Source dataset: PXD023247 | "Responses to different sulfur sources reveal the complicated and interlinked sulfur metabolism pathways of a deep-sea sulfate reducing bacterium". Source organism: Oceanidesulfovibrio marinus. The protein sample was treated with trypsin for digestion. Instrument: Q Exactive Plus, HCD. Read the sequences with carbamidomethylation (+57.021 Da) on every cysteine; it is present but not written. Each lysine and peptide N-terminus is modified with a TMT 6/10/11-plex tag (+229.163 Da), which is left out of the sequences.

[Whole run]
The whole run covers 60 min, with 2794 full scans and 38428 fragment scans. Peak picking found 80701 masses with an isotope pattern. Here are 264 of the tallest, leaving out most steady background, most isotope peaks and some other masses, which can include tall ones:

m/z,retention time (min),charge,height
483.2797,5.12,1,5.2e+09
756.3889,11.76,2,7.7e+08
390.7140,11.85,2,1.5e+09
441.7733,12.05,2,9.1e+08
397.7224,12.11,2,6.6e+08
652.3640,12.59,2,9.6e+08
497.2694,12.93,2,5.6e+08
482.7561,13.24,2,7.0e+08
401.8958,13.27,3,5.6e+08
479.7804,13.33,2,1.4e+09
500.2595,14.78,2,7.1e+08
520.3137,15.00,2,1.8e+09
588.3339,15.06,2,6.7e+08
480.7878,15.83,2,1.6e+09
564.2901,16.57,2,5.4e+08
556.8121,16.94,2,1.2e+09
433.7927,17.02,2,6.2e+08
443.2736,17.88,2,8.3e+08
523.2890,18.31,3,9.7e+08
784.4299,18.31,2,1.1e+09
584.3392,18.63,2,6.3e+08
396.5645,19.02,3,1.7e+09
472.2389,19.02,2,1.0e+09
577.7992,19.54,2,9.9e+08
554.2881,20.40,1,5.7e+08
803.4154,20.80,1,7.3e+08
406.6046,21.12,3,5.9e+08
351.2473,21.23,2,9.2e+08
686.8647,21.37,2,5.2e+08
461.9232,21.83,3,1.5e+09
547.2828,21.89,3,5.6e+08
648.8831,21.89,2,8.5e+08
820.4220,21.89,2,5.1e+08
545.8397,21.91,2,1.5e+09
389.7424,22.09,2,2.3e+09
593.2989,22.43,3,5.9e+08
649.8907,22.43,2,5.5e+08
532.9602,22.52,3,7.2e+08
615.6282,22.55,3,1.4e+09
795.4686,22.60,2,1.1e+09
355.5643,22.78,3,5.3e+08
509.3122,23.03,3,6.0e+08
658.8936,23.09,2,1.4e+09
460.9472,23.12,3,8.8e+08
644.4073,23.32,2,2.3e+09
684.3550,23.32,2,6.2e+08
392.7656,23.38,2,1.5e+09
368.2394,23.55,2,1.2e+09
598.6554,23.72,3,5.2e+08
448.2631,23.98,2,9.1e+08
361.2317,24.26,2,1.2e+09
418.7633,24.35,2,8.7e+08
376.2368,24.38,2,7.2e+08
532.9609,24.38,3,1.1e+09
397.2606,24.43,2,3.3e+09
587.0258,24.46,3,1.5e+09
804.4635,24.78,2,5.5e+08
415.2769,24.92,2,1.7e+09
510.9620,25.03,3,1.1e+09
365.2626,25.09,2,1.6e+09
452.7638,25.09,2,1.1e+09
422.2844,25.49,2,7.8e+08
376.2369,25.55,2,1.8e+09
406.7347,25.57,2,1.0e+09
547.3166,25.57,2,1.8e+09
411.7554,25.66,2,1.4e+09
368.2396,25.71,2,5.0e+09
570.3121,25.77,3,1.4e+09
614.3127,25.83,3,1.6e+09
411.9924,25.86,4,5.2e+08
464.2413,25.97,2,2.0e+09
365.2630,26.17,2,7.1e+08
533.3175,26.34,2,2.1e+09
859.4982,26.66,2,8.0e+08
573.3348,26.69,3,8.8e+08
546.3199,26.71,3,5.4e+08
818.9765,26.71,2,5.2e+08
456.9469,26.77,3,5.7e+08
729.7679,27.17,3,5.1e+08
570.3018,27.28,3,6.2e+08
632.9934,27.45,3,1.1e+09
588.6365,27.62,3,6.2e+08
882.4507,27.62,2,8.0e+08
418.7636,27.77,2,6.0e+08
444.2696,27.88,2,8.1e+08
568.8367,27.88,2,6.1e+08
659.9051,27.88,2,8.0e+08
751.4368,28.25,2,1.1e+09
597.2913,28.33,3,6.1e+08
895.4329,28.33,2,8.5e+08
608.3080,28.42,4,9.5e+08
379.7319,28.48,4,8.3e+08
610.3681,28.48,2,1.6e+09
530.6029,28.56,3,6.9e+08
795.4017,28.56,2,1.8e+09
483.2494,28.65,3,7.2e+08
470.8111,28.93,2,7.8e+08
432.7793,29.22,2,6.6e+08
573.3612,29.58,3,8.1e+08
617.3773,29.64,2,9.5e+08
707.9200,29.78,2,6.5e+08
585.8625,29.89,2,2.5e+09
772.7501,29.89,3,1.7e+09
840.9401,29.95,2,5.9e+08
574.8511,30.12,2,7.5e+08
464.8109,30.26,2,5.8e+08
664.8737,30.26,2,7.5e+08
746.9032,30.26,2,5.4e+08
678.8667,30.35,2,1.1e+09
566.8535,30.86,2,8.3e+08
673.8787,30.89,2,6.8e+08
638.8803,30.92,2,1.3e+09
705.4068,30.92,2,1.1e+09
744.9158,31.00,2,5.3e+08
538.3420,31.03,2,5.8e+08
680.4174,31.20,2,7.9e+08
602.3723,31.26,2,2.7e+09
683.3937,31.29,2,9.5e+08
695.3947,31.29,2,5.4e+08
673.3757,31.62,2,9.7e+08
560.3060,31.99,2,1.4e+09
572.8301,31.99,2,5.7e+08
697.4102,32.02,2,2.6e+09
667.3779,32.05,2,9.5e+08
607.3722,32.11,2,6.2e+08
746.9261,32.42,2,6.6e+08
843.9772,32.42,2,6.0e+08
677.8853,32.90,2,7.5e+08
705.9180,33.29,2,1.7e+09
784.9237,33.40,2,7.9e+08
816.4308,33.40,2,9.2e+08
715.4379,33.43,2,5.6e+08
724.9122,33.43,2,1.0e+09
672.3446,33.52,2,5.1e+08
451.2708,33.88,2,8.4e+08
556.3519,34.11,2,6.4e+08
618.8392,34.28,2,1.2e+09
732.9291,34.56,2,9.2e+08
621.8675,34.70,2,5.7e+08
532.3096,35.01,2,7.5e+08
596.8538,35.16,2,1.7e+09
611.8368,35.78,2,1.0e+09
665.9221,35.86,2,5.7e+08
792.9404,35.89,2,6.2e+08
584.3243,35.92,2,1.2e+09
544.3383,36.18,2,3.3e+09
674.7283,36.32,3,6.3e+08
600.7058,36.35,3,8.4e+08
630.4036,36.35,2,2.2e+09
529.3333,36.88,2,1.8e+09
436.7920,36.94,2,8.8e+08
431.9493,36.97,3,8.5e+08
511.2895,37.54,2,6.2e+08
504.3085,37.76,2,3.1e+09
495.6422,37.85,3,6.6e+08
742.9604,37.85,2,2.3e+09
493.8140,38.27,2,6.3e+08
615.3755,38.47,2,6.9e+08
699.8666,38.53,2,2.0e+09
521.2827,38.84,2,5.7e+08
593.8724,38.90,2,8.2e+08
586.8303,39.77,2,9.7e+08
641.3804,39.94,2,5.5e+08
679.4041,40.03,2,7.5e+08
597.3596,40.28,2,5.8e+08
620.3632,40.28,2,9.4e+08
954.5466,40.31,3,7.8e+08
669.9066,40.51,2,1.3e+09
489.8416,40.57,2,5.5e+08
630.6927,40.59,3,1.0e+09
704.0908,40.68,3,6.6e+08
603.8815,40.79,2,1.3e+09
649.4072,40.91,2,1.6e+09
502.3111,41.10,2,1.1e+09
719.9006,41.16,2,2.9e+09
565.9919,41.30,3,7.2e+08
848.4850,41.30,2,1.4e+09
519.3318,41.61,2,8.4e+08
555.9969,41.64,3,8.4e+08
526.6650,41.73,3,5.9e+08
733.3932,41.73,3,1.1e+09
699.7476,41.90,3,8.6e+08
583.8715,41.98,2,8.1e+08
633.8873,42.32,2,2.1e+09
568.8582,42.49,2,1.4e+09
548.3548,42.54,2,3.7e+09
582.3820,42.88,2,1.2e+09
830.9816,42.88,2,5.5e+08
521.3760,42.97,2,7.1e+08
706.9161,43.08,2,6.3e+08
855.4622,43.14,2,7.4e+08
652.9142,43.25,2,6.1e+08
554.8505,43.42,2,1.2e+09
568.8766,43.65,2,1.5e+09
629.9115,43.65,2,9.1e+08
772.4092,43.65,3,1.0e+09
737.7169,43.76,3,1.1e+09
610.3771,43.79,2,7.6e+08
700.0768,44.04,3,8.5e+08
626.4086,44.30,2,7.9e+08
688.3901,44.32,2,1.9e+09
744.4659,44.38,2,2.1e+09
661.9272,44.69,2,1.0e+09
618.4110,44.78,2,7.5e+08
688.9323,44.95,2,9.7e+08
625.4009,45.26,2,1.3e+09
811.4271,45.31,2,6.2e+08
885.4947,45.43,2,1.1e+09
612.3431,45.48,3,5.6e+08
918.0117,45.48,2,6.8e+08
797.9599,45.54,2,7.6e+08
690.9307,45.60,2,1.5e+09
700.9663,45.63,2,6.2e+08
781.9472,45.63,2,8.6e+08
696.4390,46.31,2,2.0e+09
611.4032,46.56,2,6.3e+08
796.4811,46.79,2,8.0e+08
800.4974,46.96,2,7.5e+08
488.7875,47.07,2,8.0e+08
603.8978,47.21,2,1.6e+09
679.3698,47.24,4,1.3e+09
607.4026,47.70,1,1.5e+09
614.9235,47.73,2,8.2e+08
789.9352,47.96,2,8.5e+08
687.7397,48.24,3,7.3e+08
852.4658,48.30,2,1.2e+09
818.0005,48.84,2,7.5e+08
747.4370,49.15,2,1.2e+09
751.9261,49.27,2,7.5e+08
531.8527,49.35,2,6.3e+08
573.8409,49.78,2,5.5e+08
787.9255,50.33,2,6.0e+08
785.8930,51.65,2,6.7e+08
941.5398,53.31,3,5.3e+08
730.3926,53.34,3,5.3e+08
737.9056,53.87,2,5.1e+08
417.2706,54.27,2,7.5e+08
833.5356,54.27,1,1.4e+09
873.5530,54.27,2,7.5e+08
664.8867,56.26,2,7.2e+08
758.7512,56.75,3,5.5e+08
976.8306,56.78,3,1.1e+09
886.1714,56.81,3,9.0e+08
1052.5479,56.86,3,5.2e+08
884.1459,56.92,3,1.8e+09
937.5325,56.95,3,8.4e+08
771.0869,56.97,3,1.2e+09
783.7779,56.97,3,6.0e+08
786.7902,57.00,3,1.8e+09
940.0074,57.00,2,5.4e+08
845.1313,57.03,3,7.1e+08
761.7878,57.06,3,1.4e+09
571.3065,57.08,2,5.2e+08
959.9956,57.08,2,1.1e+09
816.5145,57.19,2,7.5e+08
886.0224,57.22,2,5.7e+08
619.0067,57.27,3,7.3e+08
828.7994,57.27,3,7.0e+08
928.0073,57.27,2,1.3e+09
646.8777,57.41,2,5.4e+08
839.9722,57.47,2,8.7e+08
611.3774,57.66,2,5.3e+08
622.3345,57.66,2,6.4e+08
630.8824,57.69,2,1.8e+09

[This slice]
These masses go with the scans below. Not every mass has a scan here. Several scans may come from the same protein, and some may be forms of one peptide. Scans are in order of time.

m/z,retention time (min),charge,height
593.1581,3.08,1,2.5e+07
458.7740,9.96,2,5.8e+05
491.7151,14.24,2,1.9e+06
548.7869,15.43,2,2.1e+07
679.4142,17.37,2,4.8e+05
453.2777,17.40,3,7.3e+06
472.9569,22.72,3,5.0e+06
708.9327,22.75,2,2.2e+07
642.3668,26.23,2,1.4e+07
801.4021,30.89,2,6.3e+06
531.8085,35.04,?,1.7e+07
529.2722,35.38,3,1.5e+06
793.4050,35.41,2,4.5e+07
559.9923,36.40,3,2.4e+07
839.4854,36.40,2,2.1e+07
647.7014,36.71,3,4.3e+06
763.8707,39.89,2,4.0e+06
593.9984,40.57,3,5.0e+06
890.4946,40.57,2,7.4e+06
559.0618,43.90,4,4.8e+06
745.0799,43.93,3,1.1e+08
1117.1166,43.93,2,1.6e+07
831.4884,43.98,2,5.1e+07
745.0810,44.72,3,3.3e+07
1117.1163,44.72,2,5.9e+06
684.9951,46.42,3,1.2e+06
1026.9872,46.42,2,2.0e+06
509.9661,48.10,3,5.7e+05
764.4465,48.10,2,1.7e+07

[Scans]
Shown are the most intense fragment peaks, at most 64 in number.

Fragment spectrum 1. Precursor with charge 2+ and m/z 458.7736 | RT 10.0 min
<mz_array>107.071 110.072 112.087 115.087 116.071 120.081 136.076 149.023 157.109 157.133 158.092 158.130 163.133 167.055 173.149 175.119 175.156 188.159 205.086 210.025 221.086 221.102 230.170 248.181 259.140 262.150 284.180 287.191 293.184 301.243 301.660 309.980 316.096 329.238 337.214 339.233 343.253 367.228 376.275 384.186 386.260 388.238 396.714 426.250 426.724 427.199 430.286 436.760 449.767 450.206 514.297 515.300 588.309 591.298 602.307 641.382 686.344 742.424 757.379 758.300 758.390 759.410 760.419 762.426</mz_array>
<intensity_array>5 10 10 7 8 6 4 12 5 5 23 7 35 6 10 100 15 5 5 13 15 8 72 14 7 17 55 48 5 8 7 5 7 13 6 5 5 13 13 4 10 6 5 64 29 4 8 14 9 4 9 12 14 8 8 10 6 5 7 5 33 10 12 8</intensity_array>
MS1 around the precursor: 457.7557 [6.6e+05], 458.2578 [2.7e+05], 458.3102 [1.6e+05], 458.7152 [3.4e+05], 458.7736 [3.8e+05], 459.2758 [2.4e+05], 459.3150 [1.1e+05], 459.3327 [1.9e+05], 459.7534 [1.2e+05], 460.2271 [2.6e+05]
Identified fragments:
m/z 175.119: y_1
m/z 588.309: y_6
m/z 329.238: b_1
m/z 386.260: b_2
m/z 641.382: b_5
m/z 742.424: b_6
m/z 157.109: y_1-H2O
m/z 158.092: y_1-NH3
m/z 259.140: y_2-NH3
m/z 301.243: a_1
m/z 449.767: precursor-H2O^2
m/z 112.087: imm(R-NH3)
m/z 230.170: cleaved tag
Candidates, best first:
1) VGPGTTR - 0.55

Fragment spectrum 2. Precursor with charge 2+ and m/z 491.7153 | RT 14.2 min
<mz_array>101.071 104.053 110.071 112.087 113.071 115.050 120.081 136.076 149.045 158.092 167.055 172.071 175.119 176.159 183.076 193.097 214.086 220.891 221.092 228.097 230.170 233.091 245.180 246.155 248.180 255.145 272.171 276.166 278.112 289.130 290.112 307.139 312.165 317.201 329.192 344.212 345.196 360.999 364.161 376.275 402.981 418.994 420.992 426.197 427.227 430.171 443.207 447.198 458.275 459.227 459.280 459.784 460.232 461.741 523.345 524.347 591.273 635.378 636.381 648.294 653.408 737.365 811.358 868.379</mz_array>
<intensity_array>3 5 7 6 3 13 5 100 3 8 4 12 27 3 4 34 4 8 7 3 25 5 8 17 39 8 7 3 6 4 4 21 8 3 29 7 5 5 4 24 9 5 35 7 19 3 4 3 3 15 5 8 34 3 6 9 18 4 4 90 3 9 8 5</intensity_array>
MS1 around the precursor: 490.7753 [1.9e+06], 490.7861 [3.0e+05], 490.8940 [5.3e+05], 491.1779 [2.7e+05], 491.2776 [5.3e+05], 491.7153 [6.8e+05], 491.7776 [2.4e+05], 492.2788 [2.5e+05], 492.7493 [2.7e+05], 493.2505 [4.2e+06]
Identified fragments: no ion series assigned
Candidates, best first: unknown

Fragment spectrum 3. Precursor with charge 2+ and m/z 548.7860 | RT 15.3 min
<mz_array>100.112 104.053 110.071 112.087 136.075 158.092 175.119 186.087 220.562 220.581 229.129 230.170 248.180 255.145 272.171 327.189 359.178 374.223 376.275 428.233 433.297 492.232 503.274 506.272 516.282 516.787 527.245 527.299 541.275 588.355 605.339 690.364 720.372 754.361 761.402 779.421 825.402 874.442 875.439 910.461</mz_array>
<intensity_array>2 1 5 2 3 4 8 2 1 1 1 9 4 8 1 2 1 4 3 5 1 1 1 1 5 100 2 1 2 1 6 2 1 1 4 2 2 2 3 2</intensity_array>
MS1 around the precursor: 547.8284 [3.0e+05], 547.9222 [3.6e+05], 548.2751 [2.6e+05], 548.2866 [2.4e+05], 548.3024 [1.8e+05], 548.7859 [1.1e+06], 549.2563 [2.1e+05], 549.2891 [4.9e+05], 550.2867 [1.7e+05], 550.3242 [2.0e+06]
Identified fragments:
m/z 175.119: y_1
m/z 272.171: y_2
m/z 506.272: y_4
m/z 605.339: y_5
m/z 720.372: y_6
m/z 492.232: b_2
m/z 754.361: b_4
m/z 825.402: b_5
m/z 158.092: y_1-NH3
m/z 255.145: y_2-NH3
m/z 428.233: b_2-CH4SO
m/z 527.299: b_3-CH4SO
m/z 690.364: b_4-CH4SO
m/z 761.402: b_5-CH4SO
m/z 516.787: precursor-CH4SO^2
m/z 104.053: imm(M)
m/z 112.087: imm(R-NH3)
m/z 136.075: imm(Y)
m/z 230.170: cleaved tag
Candidates, best first:
1) M(ox)DVYAPR - 0.99

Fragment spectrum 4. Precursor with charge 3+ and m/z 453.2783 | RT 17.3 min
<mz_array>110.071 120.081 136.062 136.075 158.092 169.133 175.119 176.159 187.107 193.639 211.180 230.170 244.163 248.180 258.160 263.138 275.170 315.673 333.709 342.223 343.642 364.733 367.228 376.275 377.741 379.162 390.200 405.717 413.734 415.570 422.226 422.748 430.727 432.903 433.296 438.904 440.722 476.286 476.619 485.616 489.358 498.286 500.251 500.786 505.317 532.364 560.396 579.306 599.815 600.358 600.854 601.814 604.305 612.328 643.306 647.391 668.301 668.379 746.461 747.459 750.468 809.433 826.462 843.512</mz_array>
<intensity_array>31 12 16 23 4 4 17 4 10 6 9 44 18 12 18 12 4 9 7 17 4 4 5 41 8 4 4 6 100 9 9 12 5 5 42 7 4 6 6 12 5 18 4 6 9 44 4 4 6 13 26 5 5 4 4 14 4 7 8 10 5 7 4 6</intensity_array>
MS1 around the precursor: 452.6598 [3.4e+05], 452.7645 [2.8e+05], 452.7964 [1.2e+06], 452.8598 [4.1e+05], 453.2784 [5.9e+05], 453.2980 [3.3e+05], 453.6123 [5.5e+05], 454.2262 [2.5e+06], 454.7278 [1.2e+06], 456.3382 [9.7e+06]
Identified fragments:
m/z 376.275: y_1
m/z 433.296: y_2
m/z 532.364: y_3
m/z 647.391: y_4
m/z 746.461: y_5
m/z 843.512: y_6
m/z 193.639: b_1^2
m/z 258.160: b_2^2
m/z 826.462: b_5
m/z 413.734: b_5^2
m/z 498.286: b_2-NH3
m/z 809.433: b_5-NH3
m/z 230.170: cleaved tag
Candidates, best first:
1) REPVDVGK - 0.99

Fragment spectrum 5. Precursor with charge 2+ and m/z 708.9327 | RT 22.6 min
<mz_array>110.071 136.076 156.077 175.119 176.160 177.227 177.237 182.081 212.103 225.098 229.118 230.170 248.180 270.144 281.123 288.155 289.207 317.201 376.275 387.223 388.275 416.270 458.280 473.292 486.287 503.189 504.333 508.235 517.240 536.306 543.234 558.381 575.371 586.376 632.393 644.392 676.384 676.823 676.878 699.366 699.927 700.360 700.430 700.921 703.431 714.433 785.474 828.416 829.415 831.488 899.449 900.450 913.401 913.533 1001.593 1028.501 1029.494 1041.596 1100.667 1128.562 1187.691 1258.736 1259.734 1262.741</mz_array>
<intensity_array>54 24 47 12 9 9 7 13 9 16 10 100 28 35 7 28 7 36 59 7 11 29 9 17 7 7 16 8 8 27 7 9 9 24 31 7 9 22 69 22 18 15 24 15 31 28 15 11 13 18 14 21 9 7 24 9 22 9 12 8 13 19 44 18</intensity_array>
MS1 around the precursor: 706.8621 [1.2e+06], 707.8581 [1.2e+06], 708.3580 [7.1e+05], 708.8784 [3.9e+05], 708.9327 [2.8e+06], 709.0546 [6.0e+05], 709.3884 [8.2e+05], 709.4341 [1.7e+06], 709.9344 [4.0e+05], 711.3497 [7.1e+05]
Identified fragments:
m/z 376.275: y_1
m/z 504.333: y_2
m/z 575.371: y_3
m/z 632.393: y_4
m/z 703.431: y_5
m/z 831.488: y_6
m/z 1001.593: y_8
m/z 1100.667: y_9
m/z 317.201: b_1
m/z 416.270: b_2
m/z 473.292: b_3
m/z 586.376: b_4
m/z 714.433: b_5
m/z 785.474: b_6
m/z 913.533: b_8
m/z 1041.596: b_9
m/z 289.207: a_1
m/z 388.275: a_2
m/z 558.381: a_4
m/z 699.927: precursor-H2O^2
m/z 230.170: cleaved tag
m/z 700.430: precursor-H2O^2 isotope
Candidates, best first:
1) SVGLQAGAQK - 0.99

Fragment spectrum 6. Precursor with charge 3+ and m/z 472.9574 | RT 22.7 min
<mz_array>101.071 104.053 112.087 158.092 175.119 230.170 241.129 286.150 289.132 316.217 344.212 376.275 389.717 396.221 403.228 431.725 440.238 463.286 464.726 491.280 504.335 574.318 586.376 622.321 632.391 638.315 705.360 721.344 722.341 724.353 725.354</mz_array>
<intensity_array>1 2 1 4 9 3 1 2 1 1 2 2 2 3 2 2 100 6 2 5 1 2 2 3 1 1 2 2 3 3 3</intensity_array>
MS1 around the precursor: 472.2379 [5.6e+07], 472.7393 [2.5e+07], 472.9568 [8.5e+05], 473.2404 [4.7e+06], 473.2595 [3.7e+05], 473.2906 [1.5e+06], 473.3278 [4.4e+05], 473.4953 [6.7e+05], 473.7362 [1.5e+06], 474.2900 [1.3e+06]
Same neutral mass as scan 5, at another charge and at about the same time. The peaks in common include that scan's b_4, y_1, y_2 and y_4.
Identified fragments:
m/z 376.275: y_1
m/z 504.335: y_2
m/z 632.391: y_4
m/z 586.376: b_4
m/z 101.071: imm(Q)
m/z 230.170: cleaved tag
Candidates, best first:
1) SVGLQAGAQK - 0.80

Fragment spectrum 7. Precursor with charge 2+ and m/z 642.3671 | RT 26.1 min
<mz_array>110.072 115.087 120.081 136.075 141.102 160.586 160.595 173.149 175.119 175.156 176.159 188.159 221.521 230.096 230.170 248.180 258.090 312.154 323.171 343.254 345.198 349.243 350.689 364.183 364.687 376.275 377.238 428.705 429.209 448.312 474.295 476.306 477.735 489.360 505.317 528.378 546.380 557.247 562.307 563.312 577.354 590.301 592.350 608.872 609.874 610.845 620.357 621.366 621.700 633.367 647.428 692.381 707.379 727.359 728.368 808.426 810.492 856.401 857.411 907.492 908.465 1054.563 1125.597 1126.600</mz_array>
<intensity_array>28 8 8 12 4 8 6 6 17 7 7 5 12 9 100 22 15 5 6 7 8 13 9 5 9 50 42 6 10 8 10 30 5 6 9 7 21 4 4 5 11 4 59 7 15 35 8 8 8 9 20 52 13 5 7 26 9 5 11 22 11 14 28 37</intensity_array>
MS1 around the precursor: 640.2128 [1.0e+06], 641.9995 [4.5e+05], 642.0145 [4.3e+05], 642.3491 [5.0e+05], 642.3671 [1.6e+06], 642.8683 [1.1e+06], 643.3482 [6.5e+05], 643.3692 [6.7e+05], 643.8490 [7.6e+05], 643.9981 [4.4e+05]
Identified fragments:
m/z 376.275: y_1
m/z 592.350: y_3
m/z 707.379: y_4
m/z 577.354: b_3
m/z 692.381: b_4
m/z 136.075: imm(Y)
m/z 230.170: cleaved tag
Candidates, best first:
1) AIYDESK - 0.65

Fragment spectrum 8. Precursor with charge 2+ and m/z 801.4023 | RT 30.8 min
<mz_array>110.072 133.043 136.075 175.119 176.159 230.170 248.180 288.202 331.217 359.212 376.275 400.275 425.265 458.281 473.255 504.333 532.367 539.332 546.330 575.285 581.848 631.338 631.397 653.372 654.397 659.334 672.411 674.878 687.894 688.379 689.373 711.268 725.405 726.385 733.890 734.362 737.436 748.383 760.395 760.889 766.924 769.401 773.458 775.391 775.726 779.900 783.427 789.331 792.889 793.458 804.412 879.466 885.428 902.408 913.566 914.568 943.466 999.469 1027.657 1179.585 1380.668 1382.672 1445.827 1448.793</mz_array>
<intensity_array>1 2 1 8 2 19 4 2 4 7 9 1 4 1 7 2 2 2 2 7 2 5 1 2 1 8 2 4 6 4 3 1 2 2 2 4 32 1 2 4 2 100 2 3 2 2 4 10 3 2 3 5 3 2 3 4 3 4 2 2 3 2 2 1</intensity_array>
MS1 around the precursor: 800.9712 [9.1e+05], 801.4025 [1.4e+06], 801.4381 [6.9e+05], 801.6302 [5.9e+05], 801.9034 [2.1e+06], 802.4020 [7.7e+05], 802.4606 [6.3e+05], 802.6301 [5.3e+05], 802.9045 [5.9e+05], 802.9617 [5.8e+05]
Identified fragments:
m/z 175.119: y_1
m/z 288.202: y_2
m/z 943.466: y_8
m/z 359.212: b_1
m/z 473.255: b_2
m/z 659.334: b_3
m/z 885.428: b_5
m/z 999.469: b_6
m/z 539.332: y_5-CH4SO
m/z 653.372: y_6-CH4SO
m/z 879.466: y_8-CH4SO
m/z 1179.585: y_10-CH4SO
m/z 331.217: a_1
m/z 631.338: a_3
m/z 769.401: precursor-CH4SO^2
m/z 792.889: precursor-NH3^2
m/z 230.170: cleaved tag
Candidates, best first:
1) ENWPENPAM(ox)LR - 0.99

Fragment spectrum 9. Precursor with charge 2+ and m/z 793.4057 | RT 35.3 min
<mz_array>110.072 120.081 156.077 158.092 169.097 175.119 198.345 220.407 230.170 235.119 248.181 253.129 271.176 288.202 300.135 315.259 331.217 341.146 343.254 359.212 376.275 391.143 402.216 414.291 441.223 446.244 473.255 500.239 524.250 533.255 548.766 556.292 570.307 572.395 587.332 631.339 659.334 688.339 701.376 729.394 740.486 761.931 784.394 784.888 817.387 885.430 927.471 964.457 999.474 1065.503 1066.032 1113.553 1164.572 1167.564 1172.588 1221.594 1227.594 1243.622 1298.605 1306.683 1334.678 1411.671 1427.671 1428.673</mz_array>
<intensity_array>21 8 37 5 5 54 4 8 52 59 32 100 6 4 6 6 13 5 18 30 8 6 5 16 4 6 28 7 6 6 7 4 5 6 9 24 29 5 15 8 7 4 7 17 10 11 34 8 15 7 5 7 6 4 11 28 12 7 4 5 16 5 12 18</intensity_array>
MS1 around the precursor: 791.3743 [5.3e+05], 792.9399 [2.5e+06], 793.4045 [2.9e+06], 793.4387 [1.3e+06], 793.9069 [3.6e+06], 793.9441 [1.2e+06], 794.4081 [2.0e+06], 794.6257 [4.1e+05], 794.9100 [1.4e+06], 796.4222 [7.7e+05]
Compared with scan 8, this peptide measures about 15.99 Da lighter. Recurring here: scan 8's b_1, b_2, b_3, b_5, b_6, y_1 and y_2. Shifted by that mass: that scan's y_8 to 927.471.
Identified fragments:
m/z 175.119: y_1
m/z 288.202: y_2
m/z 587.332: y_5
m/z 701.376: y_6
m/z 927.471: y_8
m/z 1113.553: y_9
m/z 1227.594: y_10
m/z 359.212: b_1
m/z 473.255: b_2
m/z 659.334: b_3
m/z 885.430: b_5
m/z 999.474: b_6
m/z 1167.564: b_8
m/z 1298.605: b_9
m/z 158.092: y_1-NH3
m/z 271.176: y_2-NH3
m/z 402.216: y_3-NH3
m/z 570.307: y_5-NH3
m/z 548.766: y_9-NH3^2
m/z 331.217: a_1
m/z 631.339: a_3
m/z 784.394: precursor-H2O^2
m/z 784.888: precursor-NH3^2
m/z 300.135: int PAM
m/z 341.146: int PEN
m/z 230.170: cleaved tag
Candidates, best first:
1) ENWPENPAMLR - 0.99

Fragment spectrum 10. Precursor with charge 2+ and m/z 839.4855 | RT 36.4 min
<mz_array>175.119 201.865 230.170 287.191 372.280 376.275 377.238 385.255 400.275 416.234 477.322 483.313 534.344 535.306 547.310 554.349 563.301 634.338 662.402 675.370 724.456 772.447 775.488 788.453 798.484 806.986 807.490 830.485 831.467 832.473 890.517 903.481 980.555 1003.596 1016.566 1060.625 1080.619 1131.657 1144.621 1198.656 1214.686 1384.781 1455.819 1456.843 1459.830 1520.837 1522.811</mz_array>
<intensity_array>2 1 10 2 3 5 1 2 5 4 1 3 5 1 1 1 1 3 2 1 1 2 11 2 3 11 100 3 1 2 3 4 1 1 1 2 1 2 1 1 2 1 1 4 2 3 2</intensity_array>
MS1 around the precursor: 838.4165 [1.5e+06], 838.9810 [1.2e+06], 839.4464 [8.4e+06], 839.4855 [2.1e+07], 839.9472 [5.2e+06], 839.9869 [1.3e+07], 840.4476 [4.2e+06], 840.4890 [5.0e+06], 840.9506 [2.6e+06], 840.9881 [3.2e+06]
Identified fragments:
m/z 376.275: y_1
m/z 477.322: y_2
m/z 534.344: y_3
m/z 662.402: y_4
m/z 775.488: y_5
m/z 890.517: y_6
m/z 1003.596: y_7
m/z 1060.625: y_8
m/z 1131.657: y_9
m/z 287.191: b_1
m/z 400.275: b_2
m/z 547.310: b_3
m/z 675.370: b_5
m/z 788.453: b_6
m/z 903.481: b_7
m/z 1016.566: b_8
m/z 1144.621: b_9
m/z 1214.686: y_10-CH4SO
m/z 483.313: b_3-CH4SO
m/z 554.349: b_4-CH4SO
m/z 724.456: b_6-CH4SO
m/z 1080.619: b_9-CH4SO
m/z 372.280: a_2
m/z 807.490: precursor-CH4SO^2
m/z 830.485: precursor-H2O^2
m/z 230.170: cleaved tag
Candidates, best first:
1) GLM(ox)AGIDLQGTK - 0.99

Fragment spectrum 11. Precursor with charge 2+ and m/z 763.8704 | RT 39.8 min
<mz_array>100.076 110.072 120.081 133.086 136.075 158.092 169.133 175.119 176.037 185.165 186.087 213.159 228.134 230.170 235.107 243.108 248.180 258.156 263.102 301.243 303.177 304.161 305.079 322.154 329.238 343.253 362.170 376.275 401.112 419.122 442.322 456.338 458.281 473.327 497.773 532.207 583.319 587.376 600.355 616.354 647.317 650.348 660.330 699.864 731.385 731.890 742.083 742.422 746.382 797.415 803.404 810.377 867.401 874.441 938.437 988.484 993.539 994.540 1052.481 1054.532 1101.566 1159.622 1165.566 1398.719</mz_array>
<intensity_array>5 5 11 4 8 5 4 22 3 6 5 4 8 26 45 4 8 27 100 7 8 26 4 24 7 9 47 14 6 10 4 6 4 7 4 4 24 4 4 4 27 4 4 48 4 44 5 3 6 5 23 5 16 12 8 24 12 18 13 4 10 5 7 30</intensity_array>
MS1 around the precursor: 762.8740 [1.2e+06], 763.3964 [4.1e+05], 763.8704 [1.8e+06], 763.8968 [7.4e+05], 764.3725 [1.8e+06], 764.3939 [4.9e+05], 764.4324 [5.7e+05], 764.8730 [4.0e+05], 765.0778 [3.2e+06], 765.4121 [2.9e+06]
Identified fragments: no ion series assigned
Candidates, best first: unidentified

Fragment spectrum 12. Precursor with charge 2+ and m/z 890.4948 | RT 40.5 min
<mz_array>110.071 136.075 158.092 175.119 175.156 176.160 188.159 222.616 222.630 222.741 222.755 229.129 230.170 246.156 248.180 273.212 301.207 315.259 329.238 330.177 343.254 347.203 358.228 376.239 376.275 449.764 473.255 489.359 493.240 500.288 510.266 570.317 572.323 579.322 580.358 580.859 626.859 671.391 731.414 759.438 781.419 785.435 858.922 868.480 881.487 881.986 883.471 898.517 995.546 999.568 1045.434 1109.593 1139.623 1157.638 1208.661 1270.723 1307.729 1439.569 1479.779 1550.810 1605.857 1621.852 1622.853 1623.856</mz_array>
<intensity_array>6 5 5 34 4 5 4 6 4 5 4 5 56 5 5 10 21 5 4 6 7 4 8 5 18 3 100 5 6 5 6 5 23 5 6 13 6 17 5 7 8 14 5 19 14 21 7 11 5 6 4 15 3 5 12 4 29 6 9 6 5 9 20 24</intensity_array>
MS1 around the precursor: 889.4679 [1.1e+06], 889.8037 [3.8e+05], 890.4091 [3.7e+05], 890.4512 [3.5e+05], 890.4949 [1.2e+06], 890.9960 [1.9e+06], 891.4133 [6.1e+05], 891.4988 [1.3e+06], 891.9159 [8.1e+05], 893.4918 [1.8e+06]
Identified fragments:
m/z 175.119: y_1
m/z 246.156: y_2
m/z 347.203: y_3
m/z 510.266: y_4
m/z 781.419: y_7
m/z 995.546: y_9
m/z 1109.593: y_10
m/z 1208.661: y_11
m/z 1307.729: y_12
m/z 1479.779: y_14
m/z 301.207: b_1
m/z 358.228: b_2
m/z 473.255: b_3
m/z 572.323: b_4
m/z 671.391: b_5
m/z 785.435: b_6
m/z 898.517: b_7
m/z 999.568: b_8
m/z 1157.638: b_10
m/z 1270.723: b_11
m/z 1605.857: b_14
m/z 158.092: y_1-NH3
m/z 229.129: y_2-NH3
m/z 330.177: y_3-NH3
m/z 493.240: y_4-NH3
m/z 1139.623: b_10-H2O
m/z 273.212: a_1
m/z 881.487: precursor-H2O^2
m/z 881.986: precursor-NH3^2
m/z 136.075: imm(Y)
m/z 230.170: cleaved tag
Candidates, best first:
1) AGDVVNLTGTIYTAR - 0.99

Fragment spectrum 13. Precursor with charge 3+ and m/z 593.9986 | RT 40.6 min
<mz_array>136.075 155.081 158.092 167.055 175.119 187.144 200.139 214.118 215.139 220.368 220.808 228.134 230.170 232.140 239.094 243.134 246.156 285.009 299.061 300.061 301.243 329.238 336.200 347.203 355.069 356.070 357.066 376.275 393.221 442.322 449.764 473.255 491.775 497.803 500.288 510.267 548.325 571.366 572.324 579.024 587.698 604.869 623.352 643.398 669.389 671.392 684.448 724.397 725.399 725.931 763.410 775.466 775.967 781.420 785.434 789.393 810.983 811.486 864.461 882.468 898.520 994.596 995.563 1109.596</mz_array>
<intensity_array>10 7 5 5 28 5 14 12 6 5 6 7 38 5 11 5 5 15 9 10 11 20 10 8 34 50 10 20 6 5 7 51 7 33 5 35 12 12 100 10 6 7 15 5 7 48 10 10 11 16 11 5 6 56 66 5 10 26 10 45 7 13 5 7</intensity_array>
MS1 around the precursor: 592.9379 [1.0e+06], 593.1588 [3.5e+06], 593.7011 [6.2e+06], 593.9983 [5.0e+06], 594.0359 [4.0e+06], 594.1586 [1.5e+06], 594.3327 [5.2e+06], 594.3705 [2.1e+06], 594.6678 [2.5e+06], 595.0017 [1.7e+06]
Same neutral mass as scan 12, at another charge and at about the same time. The peaks in common include scan 12's b_6, b_7, y_1, y_2, y_3, y_4, y_7 and y_10.
Identified fragments:
m/z 175.119: y_1
m/z 246.156: y_2
m/z 347.203: y_3
m/z 510.267: y_4
m/z 623.352: y_5
m/z 724.397: y_6
m/z 781.420: y_7
m/z 882.468: y_8
m/z 1109.596: y_10
m/z 473.255: b_3
m/z 572.324: b_4
m/z 671.392: b_5
m/z 785.434: b_6
m/z 898.520: b_7
m/z 158.092: y_1-NH3
m/z 763.410: y_7-H2O
m/z 864.461: y_8-H2O
m/z 643.398: a_5
m/z 187.144: int LT-CO
m/z 200.139: int NL-CO
m/z 214.118: int VN
m/z 215.139: int LT
m/z 228.134: int NL
m/z 136.075: imm(Y)
m/z 230.170: cleaved tag
Candidates, best first:
1) AGDVVNLTGTIYTAR - 0.99

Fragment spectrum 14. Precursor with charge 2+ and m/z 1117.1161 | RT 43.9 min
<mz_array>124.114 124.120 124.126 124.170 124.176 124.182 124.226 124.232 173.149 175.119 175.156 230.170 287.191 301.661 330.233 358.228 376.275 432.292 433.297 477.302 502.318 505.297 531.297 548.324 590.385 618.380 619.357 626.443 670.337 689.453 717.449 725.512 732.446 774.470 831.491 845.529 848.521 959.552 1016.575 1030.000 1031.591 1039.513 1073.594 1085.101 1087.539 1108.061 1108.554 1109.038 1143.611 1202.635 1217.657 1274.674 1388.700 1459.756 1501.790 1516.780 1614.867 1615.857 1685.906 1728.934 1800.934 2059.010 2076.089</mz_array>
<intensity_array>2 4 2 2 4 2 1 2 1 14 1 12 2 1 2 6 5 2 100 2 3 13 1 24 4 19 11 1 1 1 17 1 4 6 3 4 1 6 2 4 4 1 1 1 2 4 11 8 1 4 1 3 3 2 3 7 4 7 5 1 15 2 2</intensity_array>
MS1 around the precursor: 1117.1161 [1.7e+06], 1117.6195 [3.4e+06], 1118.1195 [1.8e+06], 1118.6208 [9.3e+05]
Identified fragments:
m/z 376.275: y_1
m/z 433.297: y_2
m/z 548.324: y_3
m/z 619.357: y_4
m/z 732.446: y_5
m/z 845.529: y_6
m/z 1031.591: y_8
m/z 1217.657: y_10
m/z 1274.674: y_11
m/z 1459.756: y_13
m/z 1516.780: y_14
m/z 1615.857: y_15
m/z 1728.934: y_16
m/z 287.191: b_1
m/z 358.228: b_2
m/z 505.297: b_3
m/z 618.380: b_4
m/z 717.449: b_5
m/z 774.470: b_6
m/z 831.491: b_7
m/z 959.552: b_8
m/z 1016.575: b_9
m/z 1073.594: b_10
m/z 1202.635: b_11
m/z 1388.700: b_13
m/z 1501.790: b_14
m/z 1614.867: b_15
m/z 1685.906: b_16
m/z 1800.934: b_17
m/z 531.297: y_3-NH3
m/z 1143.611: y_9-NH3
m/z 330.233: a_2
m/z 477.302: a_3
m/z 590.385: a_4
m/z 689.453: a_5
m/z 230.170: cleaved tag
Candidates, best first:
1) GAFIVGGQGGEGELLAN(deam)GK - 0.99

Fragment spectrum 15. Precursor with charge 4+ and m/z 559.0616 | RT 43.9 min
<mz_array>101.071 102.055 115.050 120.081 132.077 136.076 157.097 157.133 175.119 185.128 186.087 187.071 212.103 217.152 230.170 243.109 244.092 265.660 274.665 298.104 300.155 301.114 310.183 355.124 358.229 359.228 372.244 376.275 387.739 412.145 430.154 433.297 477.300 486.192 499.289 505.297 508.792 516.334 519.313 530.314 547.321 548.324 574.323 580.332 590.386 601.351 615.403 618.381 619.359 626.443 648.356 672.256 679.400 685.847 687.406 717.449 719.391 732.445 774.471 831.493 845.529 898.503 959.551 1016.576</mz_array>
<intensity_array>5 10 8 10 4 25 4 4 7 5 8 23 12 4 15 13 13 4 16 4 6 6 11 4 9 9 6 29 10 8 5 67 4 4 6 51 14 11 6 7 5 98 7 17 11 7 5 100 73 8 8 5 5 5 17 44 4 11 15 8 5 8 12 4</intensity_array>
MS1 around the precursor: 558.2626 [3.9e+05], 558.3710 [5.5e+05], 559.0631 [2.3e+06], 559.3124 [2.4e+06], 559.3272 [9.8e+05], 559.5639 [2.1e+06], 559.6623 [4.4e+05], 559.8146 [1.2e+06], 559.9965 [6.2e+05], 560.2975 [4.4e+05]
Same neutral mass as scan 14, in a different charge state and at about the same time. The peaks in common include that scan's b_8, b_9, y_1, y_2, y_3, y_4, y_5 and y_6.
Identified fragments:
m/z 376.275: y_1
m/z 433.297: y_2
m/z 217.152: y_2^2
m/z 548.324: y_3
m/z 274.665: y_3^2
m/z 619.359: y_4
m/z 310.183: y_4^2
m/z 732.445: y_5
m/z 845.529: y_6
m/z 358.229: b_2
m/z 505.297: b_3
m/z 618.381: b_4
m/z 717.449: b_5
m/z 774.471: b_6
m/z 831.493: b_7
m/z 959.551: b_8
m/z 1016.576: b_9
m/z 530.314: y_3-H2O
m/z 601.351: y_4-H2O
m/z 477.300: a_3
m/z 590.386: a_4
m/z 115.050: int GG
m/z 157.097: int VG
m/z 157.133: int LA-CO
m/z 185.128: int LA
m/z 186.087: int GQ
m/z 187.071: int GE
m/z 243.109: int GGQ
m/z 244.092: int GGE
m/z 300.155: int GEL
m/z 301.114: int GGEG
m/z 101.071: imm(Q)
m/z 102.055: imm(E)
m/z 120.081: imm(F)
m/z 230.170: cleaved tag
Candidates, best first:
1) GAFIVGGQGGEGELLAN(deam)GK - 0.99

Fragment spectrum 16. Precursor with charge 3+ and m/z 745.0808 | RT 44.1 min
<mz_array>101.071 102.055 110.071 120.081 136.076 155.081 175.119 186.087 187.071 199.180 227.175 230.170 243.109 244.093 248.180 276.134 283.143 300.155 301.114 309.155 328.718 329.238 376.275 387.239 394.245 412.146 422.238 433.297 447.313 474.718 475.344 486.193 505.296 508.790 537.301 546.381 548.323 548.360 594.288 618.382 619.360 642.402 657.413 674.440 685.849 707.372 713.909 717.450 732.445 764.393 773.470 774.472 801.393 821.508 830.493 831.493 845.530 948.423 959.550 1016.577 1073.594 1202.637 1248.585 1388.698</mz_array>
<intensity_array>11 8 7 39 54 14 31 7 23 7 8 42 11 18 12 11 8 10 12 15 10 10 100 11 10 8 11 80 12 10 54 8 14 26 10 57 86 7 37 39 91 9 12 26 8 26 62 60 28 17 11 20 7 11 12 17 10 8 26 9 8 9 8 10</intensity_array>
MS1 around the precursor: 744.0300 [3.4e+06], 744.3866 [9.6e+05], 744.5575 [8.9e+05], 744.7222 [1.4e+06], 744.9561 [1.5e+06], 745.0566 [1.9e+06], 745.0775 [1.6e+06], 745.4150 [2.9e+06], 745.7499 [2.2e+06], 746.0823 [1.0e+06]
Same neutral mass as scan 14, in a different charge state and at about the same time. The peaks in common include scan 14's b_11, b_13, y_1, y_2, y_3, y_4, y_5 and y_6.
Identified fragments:
m/z 376.275: y_1
m/z 433.297: y_2
m/z 548.323: y_3
m/z 619.360: y_4
m/z 732.445: y_5
m/z 845.530: y_6
m/z 505.296: b_3
m/z 618.382: b_4
m/z 717.450: b_5
m/z 774.472: b_6
m/z 831.493: b_7
m/z 959.550: b_8
m/z 1016.577: b_9
m/z 1073.594: b_10
m/z 1202.637: b_11
m/z 1388.698: b_13
m/z 186.087: int GQ
m/z 187.071: int GE
m/z 199.180: int LL-CO
m/z 227.175: int LL
m/z 243.109: int GGQ
m/z 244.093: int GGE
m/z 300.155: int GEL
m/z 301.114: int GGEG
m/z 101.071: imm(Q)
m/z 102.055: imm(E)
m/z 120.081: imm(F)
m/z 230.170: cleaved tag
Candidates, best first:
1) GAFIVGGQGGEGELLAN(deam)GK - 0.99

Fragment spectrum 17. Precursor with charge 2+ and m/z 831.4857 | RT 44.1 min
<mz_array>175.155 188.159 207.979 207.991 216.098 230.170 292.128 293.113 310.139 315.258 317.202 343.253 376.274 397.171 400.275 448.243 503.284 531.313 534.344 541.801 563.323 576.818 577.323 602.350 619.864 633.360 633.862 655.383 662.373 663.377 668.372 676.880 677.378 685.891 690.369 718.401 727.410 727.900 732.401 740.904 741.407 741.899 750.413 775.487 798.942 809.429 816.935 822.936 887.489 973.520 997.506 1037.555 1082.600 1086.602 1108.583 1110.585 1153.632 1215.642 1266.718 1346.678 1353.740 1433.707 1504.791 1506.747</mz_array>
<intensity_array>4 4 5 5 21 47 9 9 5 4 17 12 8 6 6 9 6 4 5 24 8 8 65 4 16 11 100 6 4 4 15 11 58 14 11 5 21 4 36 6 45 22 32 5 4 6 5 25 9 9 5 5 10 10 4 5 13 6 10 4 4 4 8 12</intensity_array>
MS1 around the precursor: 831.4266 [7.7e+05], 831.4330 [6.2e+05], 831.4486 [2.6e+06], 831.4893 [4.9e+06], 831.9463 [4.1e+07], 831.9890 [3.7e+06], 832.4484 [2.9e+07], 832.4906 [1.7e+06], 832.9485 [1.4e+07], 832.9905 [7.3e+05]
Compared with scan 10, this peptide measures about 16.00 Da lighter. The peaks in common include scan 10's b_2, y_1, y_3 and y_5. Shifted by that mass: scan 10's b_3 to 531.313, b_7 to 887.489.
Identified fragments:
m/z 376.274: y_1
m/z 534.344: y_3
m/z 775.487: y_5
m/z 400.275: b_2
m/z 531.313: b_3
m/z 602.350: b_4
m/z 887.489: b_7
m/z 230.170: cleaved tag
Candidates, best first:
1) GLMAGIDLQGTK - 0.90

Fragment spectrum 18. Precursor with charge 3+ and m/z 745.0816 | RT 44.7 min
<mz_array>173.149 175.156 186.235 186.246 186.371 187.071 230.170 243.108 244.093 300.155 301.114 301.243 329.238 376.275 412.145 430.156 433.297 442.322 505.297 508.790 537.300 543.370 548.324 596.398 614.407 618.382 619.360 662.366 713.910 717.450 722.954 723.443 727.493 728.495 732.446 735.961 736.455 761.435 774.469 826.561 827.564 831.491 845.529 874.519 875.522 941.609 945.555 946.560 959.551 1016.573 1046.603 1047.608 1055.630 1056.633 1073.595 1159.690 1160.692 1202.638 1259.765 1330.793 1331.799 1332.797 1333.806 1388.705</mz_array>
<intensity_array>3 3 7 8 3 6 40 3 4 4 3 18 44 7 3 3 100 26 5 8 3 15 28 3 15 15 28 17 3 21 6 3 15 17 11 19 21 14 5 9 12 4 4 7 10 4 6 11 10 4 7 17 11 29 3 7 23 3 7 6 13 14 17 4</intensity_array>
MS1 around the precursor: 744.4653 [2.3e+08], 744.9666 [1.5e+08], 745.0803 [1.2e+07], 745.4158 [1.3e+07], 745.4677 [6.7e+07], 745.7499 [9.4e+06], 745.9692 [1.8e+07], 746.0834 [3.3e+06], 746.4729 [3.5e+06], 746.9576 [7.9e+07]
Same precursor as scan 16. Shared peaks include that scan's b_11, b_13, y_1, y_2, y_3, y_4, y_5 and y_6.
Identified fragments:
m/z 376.275: y_1
m/z 433.297: y_2
m/z 548.324: y_3
m/z 619.360: y_4
m/z 732.446: y_5
m/z 845.529: y_6
m/z 505.297: b_3
m/z 618.382: b_4
m/z 717.450: b_5
m/z 774.469: b_6
m/z 831.491: b_7
m/z 959.551: b_8
m/z 1016.573: b_9
m/z 1073.595: b_10
m/z 1202.638: b_11
m/z 1388.705: b_13
m/z 243.108: int GGQ
m/z 244.093: int GGE
m/z 300.155: int GEL
m/z 301.114: int GGEG
m/z 230.170: cleaved tag
Candidates, best first:
1) GAFIVGGQGGEGELLAN(deam)GK - 0.99

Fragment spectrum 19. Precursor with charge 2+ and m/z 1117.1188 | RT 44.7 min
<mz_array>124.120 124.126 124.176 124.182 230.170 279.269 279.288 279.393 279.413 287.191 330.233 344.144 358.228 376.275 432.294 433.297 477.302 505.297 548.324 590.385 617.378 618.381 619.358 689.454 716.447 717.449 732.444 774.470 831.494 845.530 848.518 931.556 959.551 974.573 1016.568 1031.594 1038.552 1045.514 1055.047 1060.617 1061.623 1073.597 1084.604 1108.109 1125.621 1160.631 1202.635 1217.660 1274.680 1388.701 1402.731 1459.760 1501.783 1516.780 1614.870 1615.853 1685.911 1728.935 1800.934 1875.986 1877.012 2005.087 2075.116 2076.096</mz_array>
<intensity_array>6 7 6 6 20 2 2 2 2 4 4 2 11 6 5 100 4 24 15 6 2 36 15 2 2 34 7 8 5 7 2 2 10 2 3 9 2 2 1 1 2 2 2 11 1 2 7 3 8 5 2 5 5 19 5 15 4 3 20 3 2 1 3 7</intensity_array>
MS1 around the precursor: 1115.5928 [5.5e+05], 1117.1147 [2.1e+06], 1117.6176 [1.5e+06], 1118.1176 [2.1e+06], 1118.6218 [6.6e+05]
Same neutral mass as scan 18, in a different charge state and at about the same time. Shared peaks include scan 18's b_11, b_13, y_1, y_2, y_3, y_4, y_5 and y_6.
Identified fragments:
m/z 376.275: y_1
m/z 433.297: y_2
m/z 548.324: y_3
m/z 619.358: y_4
m/z 732.444: y_5
m/z 845.530: y_6
m/z 974.573: y_7
m/z 1031.594: y_8
m/z 1160.631: y_9
m/z 1217.660: y_10
m/z 1274.680: y_11
m/z 1402.731: y_12
m/z 1459.760: y_13
m/z 1516.780: y_14
m/z 1615.853: y_15
m/z 1728.935: y_16
m/z 1875.986: y_17
m/z 287.191: b_1
m/z 358.228: b_2
m/z 505.297: b_3
m/z 618.381: b_4
m/z 717.449: b_5
m/z 774.470: b_6
m/z 831.494: b_7
m/z 959.551: b_8
m/z 1016.568: b_9
m/z 1073.597: b_10
m/z 1202.635: b_11
m/z 1388.701: b_13
m/z 1501.783: b_14
m/z 1614.870: b_15
m/z 1685.911: b_16
m/z 1800.934: b_17
m/z 330.233: a_2
m/z 477.302: a_3
m/z 590.385: a_4
m/z 689.454: a_5
m/z 931.556: a_8
m/z 1108.109: precursor-H2O^2
m/z 230.170: cleaved tag
Candidates, best first:
1) GAFIVGGQGGEGELLAN(deam)GK - 0.99

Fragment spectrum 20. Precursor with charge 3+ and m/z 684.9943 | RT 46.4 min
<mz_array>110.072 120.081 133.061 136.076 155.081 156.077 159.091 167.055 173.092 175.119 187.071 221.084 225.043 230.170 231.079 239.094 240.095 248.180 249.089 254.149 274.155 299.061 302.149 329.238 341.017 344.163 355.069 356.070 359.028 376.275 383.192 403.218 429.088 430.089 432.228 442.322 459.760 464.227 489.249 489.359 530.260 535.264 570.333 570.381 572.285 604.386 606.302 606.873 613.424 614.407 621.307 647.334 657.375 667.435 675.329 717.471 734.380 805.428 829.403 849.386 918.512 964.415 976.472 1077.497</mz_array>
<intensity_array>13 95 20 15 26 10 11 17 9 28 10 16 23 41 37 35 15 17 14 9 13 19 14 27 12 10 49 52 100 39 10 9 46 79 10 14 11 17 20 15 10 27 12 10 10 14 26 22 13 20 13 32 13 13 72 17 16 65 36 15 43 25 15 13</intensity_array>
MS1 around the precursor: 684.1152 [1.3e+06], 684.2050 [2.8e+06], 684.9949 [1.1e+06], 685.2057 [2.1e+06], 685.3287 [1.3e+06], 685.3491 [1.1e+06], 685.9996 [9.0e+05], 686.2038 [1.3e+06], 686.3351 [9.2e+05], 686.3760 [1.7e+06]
Identified fragments:
m/z 175.119: y_1
m/z 464.227: y_4
m/z 535.264: y_5
m/z 606.302: y_6
m/z 849.386: y_8
m/z 964.415: y_9
m/z 1077.497: y_10
m/z 432.228: b_2
m/z 489.249: b_3
m/z 675.329: b_4
m/z 829.403: b_6
m/z 976.472: b_7
m/z 647.334: a_4
m/z 302.149: int PGF
m/z 530.260: int PGFLD
m/z 120.081: imm(F)
m/z 159.091: imm(W)
m/z 230.170: cleaved tag
Candidates, best first:
1) SDGWPGFLDDQAASAMR - 0.99

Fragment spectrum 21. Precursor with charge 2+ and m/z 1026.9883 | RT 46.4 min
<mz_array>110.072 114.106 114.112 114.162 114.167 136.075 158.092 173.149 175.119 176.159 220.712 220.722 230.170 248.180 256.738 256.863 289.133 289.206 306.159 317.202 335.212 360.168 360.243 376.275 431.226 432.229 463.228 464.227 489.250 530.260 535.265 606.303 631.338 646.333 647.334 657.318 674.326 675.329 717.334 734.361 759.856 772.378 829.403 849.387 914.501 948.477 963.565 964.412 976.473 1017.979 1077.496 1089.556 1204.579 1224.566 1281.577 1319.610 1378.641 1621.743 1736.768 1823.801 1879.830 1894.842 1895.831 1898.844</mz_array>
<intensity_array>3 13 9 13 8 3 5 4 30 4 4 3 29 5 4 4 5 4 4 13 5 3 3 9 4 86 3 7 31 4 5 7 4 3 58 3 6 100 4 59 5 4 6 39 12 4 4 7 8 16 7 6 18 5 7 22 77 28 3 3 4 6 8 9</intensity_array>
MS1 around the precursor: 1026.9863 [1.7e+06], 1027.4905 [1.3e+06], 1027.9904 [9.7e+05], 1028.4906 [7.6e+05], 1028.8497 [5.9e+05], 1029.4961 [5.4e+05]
The same neutral mass as scan 20, in a different charge state and at about the same time. Shared peaks include that scan's b_7, y_1, y_4, y_5, y_6, y_8, y_9 and y_10.
Identified fragments:
m/z 175.119: y_1
m/z 306.159: y_2
m/z 464.227: y_4
m/z 535.265: y_5
m/z 606.303: y_6
m/z 734.361: y_7
m/z 849.387: y_8
m/z 964.412: y_9
m/z 1077.496: y_10
m/z 1224.566: y_11
m/z 1281.577: y_12
m/z 1378.641: y_13
m/z 1621.743: y_15
m/z 1736.768: y_16
m/z 317.202: b_1
m/z 432.229: b_2
m/z 489.250: b_3
m/z 675.329: b_4
m/z 772.378: b_5
m/z 829.403: b_6
m/z 976.473: b_7
m/z 1089.556: b_8
m/z 1204.579: b_9
m/z 1319.610: b_10
m/z 158.092: y_1-NH3
m/z 289.133: y_2-NH3
m/z 360.168: y_3-NH3
m/z 717.334: y_7-NH3
m/z 657.318: b_4-H2O
m/z 289.206: a_1
m/z 647.334: a_4
m/z 948.477: a_7
m/z 1017.979: precursor-H2O^2
m/z 530.260: int PGFLD
m/z 230.170: cleaved tag
Candidates, best first:
1) SDGWPGFLDDQAASAMR - 0.99

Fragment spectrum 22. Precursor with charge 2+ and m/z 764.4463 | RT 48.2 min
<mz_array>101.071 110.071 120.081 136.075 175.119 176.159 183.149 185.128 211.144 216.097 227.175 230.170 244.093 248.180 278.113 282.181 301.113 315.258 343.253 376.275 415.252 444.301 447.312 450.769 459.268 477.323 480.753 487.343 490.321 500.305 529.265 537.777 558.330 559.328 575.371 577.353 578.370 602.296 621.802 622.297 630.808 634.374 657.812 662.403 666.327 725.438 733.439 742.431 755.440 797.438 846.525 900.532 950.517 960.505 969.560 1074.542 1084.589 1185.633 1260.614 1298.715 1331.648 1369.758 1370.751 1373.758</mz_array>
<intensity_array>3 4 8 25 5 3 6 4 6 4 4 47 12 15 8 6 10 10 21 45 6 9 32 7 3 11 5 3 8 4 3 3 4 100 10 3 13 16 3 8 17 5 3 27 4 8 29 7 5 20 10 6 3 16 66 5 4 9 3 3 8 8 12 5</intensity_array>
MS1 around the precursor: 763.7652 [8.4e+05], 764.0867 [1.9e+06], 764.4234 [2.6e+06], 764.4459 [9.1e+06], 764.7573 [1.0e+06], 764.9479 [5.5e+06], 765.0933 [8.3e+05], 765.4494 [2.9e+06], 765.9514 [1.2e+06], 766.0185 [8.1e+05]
Identified fragments:
m/z 376.275: y_1
m/z 477.323: y_2
m/z 578.370: y_3
m/z 725.438: y_4
m/z 969.560: y_6
m/z 1084.589: y_7
m/z 1185.633: y_8
m/z 343.253: b_1
m/z 444.301: b_2
m/z 559.328: b_3
m/z 950.517: b_6
m/z 315.258: a_1
m/z 755.440: precursor-H2O^2
m/z 120.081: imm(F)
m/z 230.170: cleaved tag
Candidates, best first:
1) LTDPFFTTK - 0.99

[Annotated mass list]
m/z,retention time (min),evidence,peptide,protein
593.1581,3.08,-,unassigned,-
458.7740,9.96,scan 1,VGPGTTR (uncertain),"ABC transporter substrate-binding protein (A0A6P1ZBF7), if the peptide is right"
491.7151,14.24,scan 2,unassigned,-
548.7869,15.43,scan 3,M(ox)DVYAPR,Fe-S-containing hydro-lyase (A0A6P1ZAK1)
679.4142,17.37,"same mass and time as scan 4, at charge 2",REPVDVGK,histidine kinase (A0A6P1ZKK6)
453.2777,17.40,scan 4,REPVDVGK,histidine kinase (A0A6P1ZKK6)
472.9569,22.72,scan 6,SVGLQAGAQK (uncertain),"Twin-arginine translocation pathway signal protein (A0ABX6NEK2), if the peptide is right"
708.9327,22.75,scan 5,SVGLQAGAQK,Twin-arginine translocation pathway signal protein (A0ABX6NEK2)
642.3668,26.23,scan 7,AIYDESK (uncertain),"histidine kinase (A0A6P1ZKK6), if the peptide is right"
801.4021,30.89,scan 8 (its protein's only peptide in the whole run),ENWPENPAM(ox)LR,era (rests on one peptide)
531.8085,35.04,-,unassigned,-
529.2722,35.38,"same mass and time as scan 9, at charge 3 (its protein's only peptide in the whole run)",ENWPENPAMLR,era (rests on one peptide)
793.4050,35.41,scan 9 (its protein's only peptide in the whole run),ENWPENPAMLR,era (rests on one peptide)
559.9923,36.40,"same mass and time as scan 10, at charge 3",GLM(ox)AGIDLQGTK,Twin-arginine translocation pathway signal protein (A0ABX6NEK2)
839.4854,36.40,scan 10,GLM(ox)AGIDLQGTK,Twin-arginine translocation pathway signal protein (A0ABX6NEK2)
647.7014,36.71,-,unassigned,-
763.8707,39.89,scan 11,unassigned,-
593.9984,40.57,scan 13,AGDVVNLTGTIYTAR,Fe-S-containing hydro-lyase (A0A6P1ZAK1)
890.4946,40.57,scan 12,AGDVVNLTGTIYTAR,Fe-S-containing hydro-lyase (A0A6P1ZAK1)
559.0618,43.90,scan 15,GAFIVGGQGGEGELLAN(deam)GK,Twin-arginine translocation pathway signal protein (A0ABX6NEK2)
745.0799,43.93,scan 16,GAFIVGGQGGEGELLAN(deam)GK,Twin-arginine translocation pathway signal protein (A0ABX6NEK2)
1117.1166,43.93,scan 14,GAFIVGGQGGEGELLAN(deam)GK,Twin-arginine translocation pathway signal protein (A0ABX6NEK2)
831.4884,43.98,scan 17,GLMAGIDLQGTK,Twin-arginine translocation pathway signal protein (A0ABX6NEK2)
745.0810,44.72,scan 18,GAFIVGGQGGEGELLAN(deam)GK,Twin-arginine translocation pathway signal protein (A0ABX6NEK2)
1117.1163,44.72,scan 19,GAFIVGGQGGEGELLAN(deam)GK,Twin-arginine translocation pathway signal protein (A0ABX6NEK2)
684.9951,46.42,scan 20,SDGWPGFLDDQAASAMR,ABC transporter substrate-binding protein (A0A6P1ZBF7)
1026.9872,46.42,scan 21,SDGWPGFLDDQAASAMR,ABC transporter substrate-binding protein (A0A6P1ZBF7)
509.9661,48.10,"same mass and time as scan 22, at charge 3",LTDPFFTTK,histidine kinase (A0A6P1ZKK6)
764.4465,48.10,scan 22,LTDPFFTTK,histidine kinase (A0A6P1ZKK6)

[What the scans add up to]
- Scans 3, 12 and 13: 2 peptides of Fe-S-containing hydro-lyase (DQK91_21625, A0A6P1ZAK1). These scans cover residues 20-34 and 85-91 of its 181 residues.
- Scans 4 and 22: 2 peptides of histidine kinase (DQK91_04280, A0A6P1ZKK6). These scans cover residues 338-345 and 436-444 of its 485 residues. Scan 7 may belong here too.
- Scans 5, 10, 14, 15, 16, 17, 18 and 19: 3 peptides of Twin-arginine translocation pathway signal protein (E8L03_08860, A0ABX6NEK2). These scans cover residues 71-89, 100-109 and 168-179 of its 185 residues. Scan 6 may belong here too.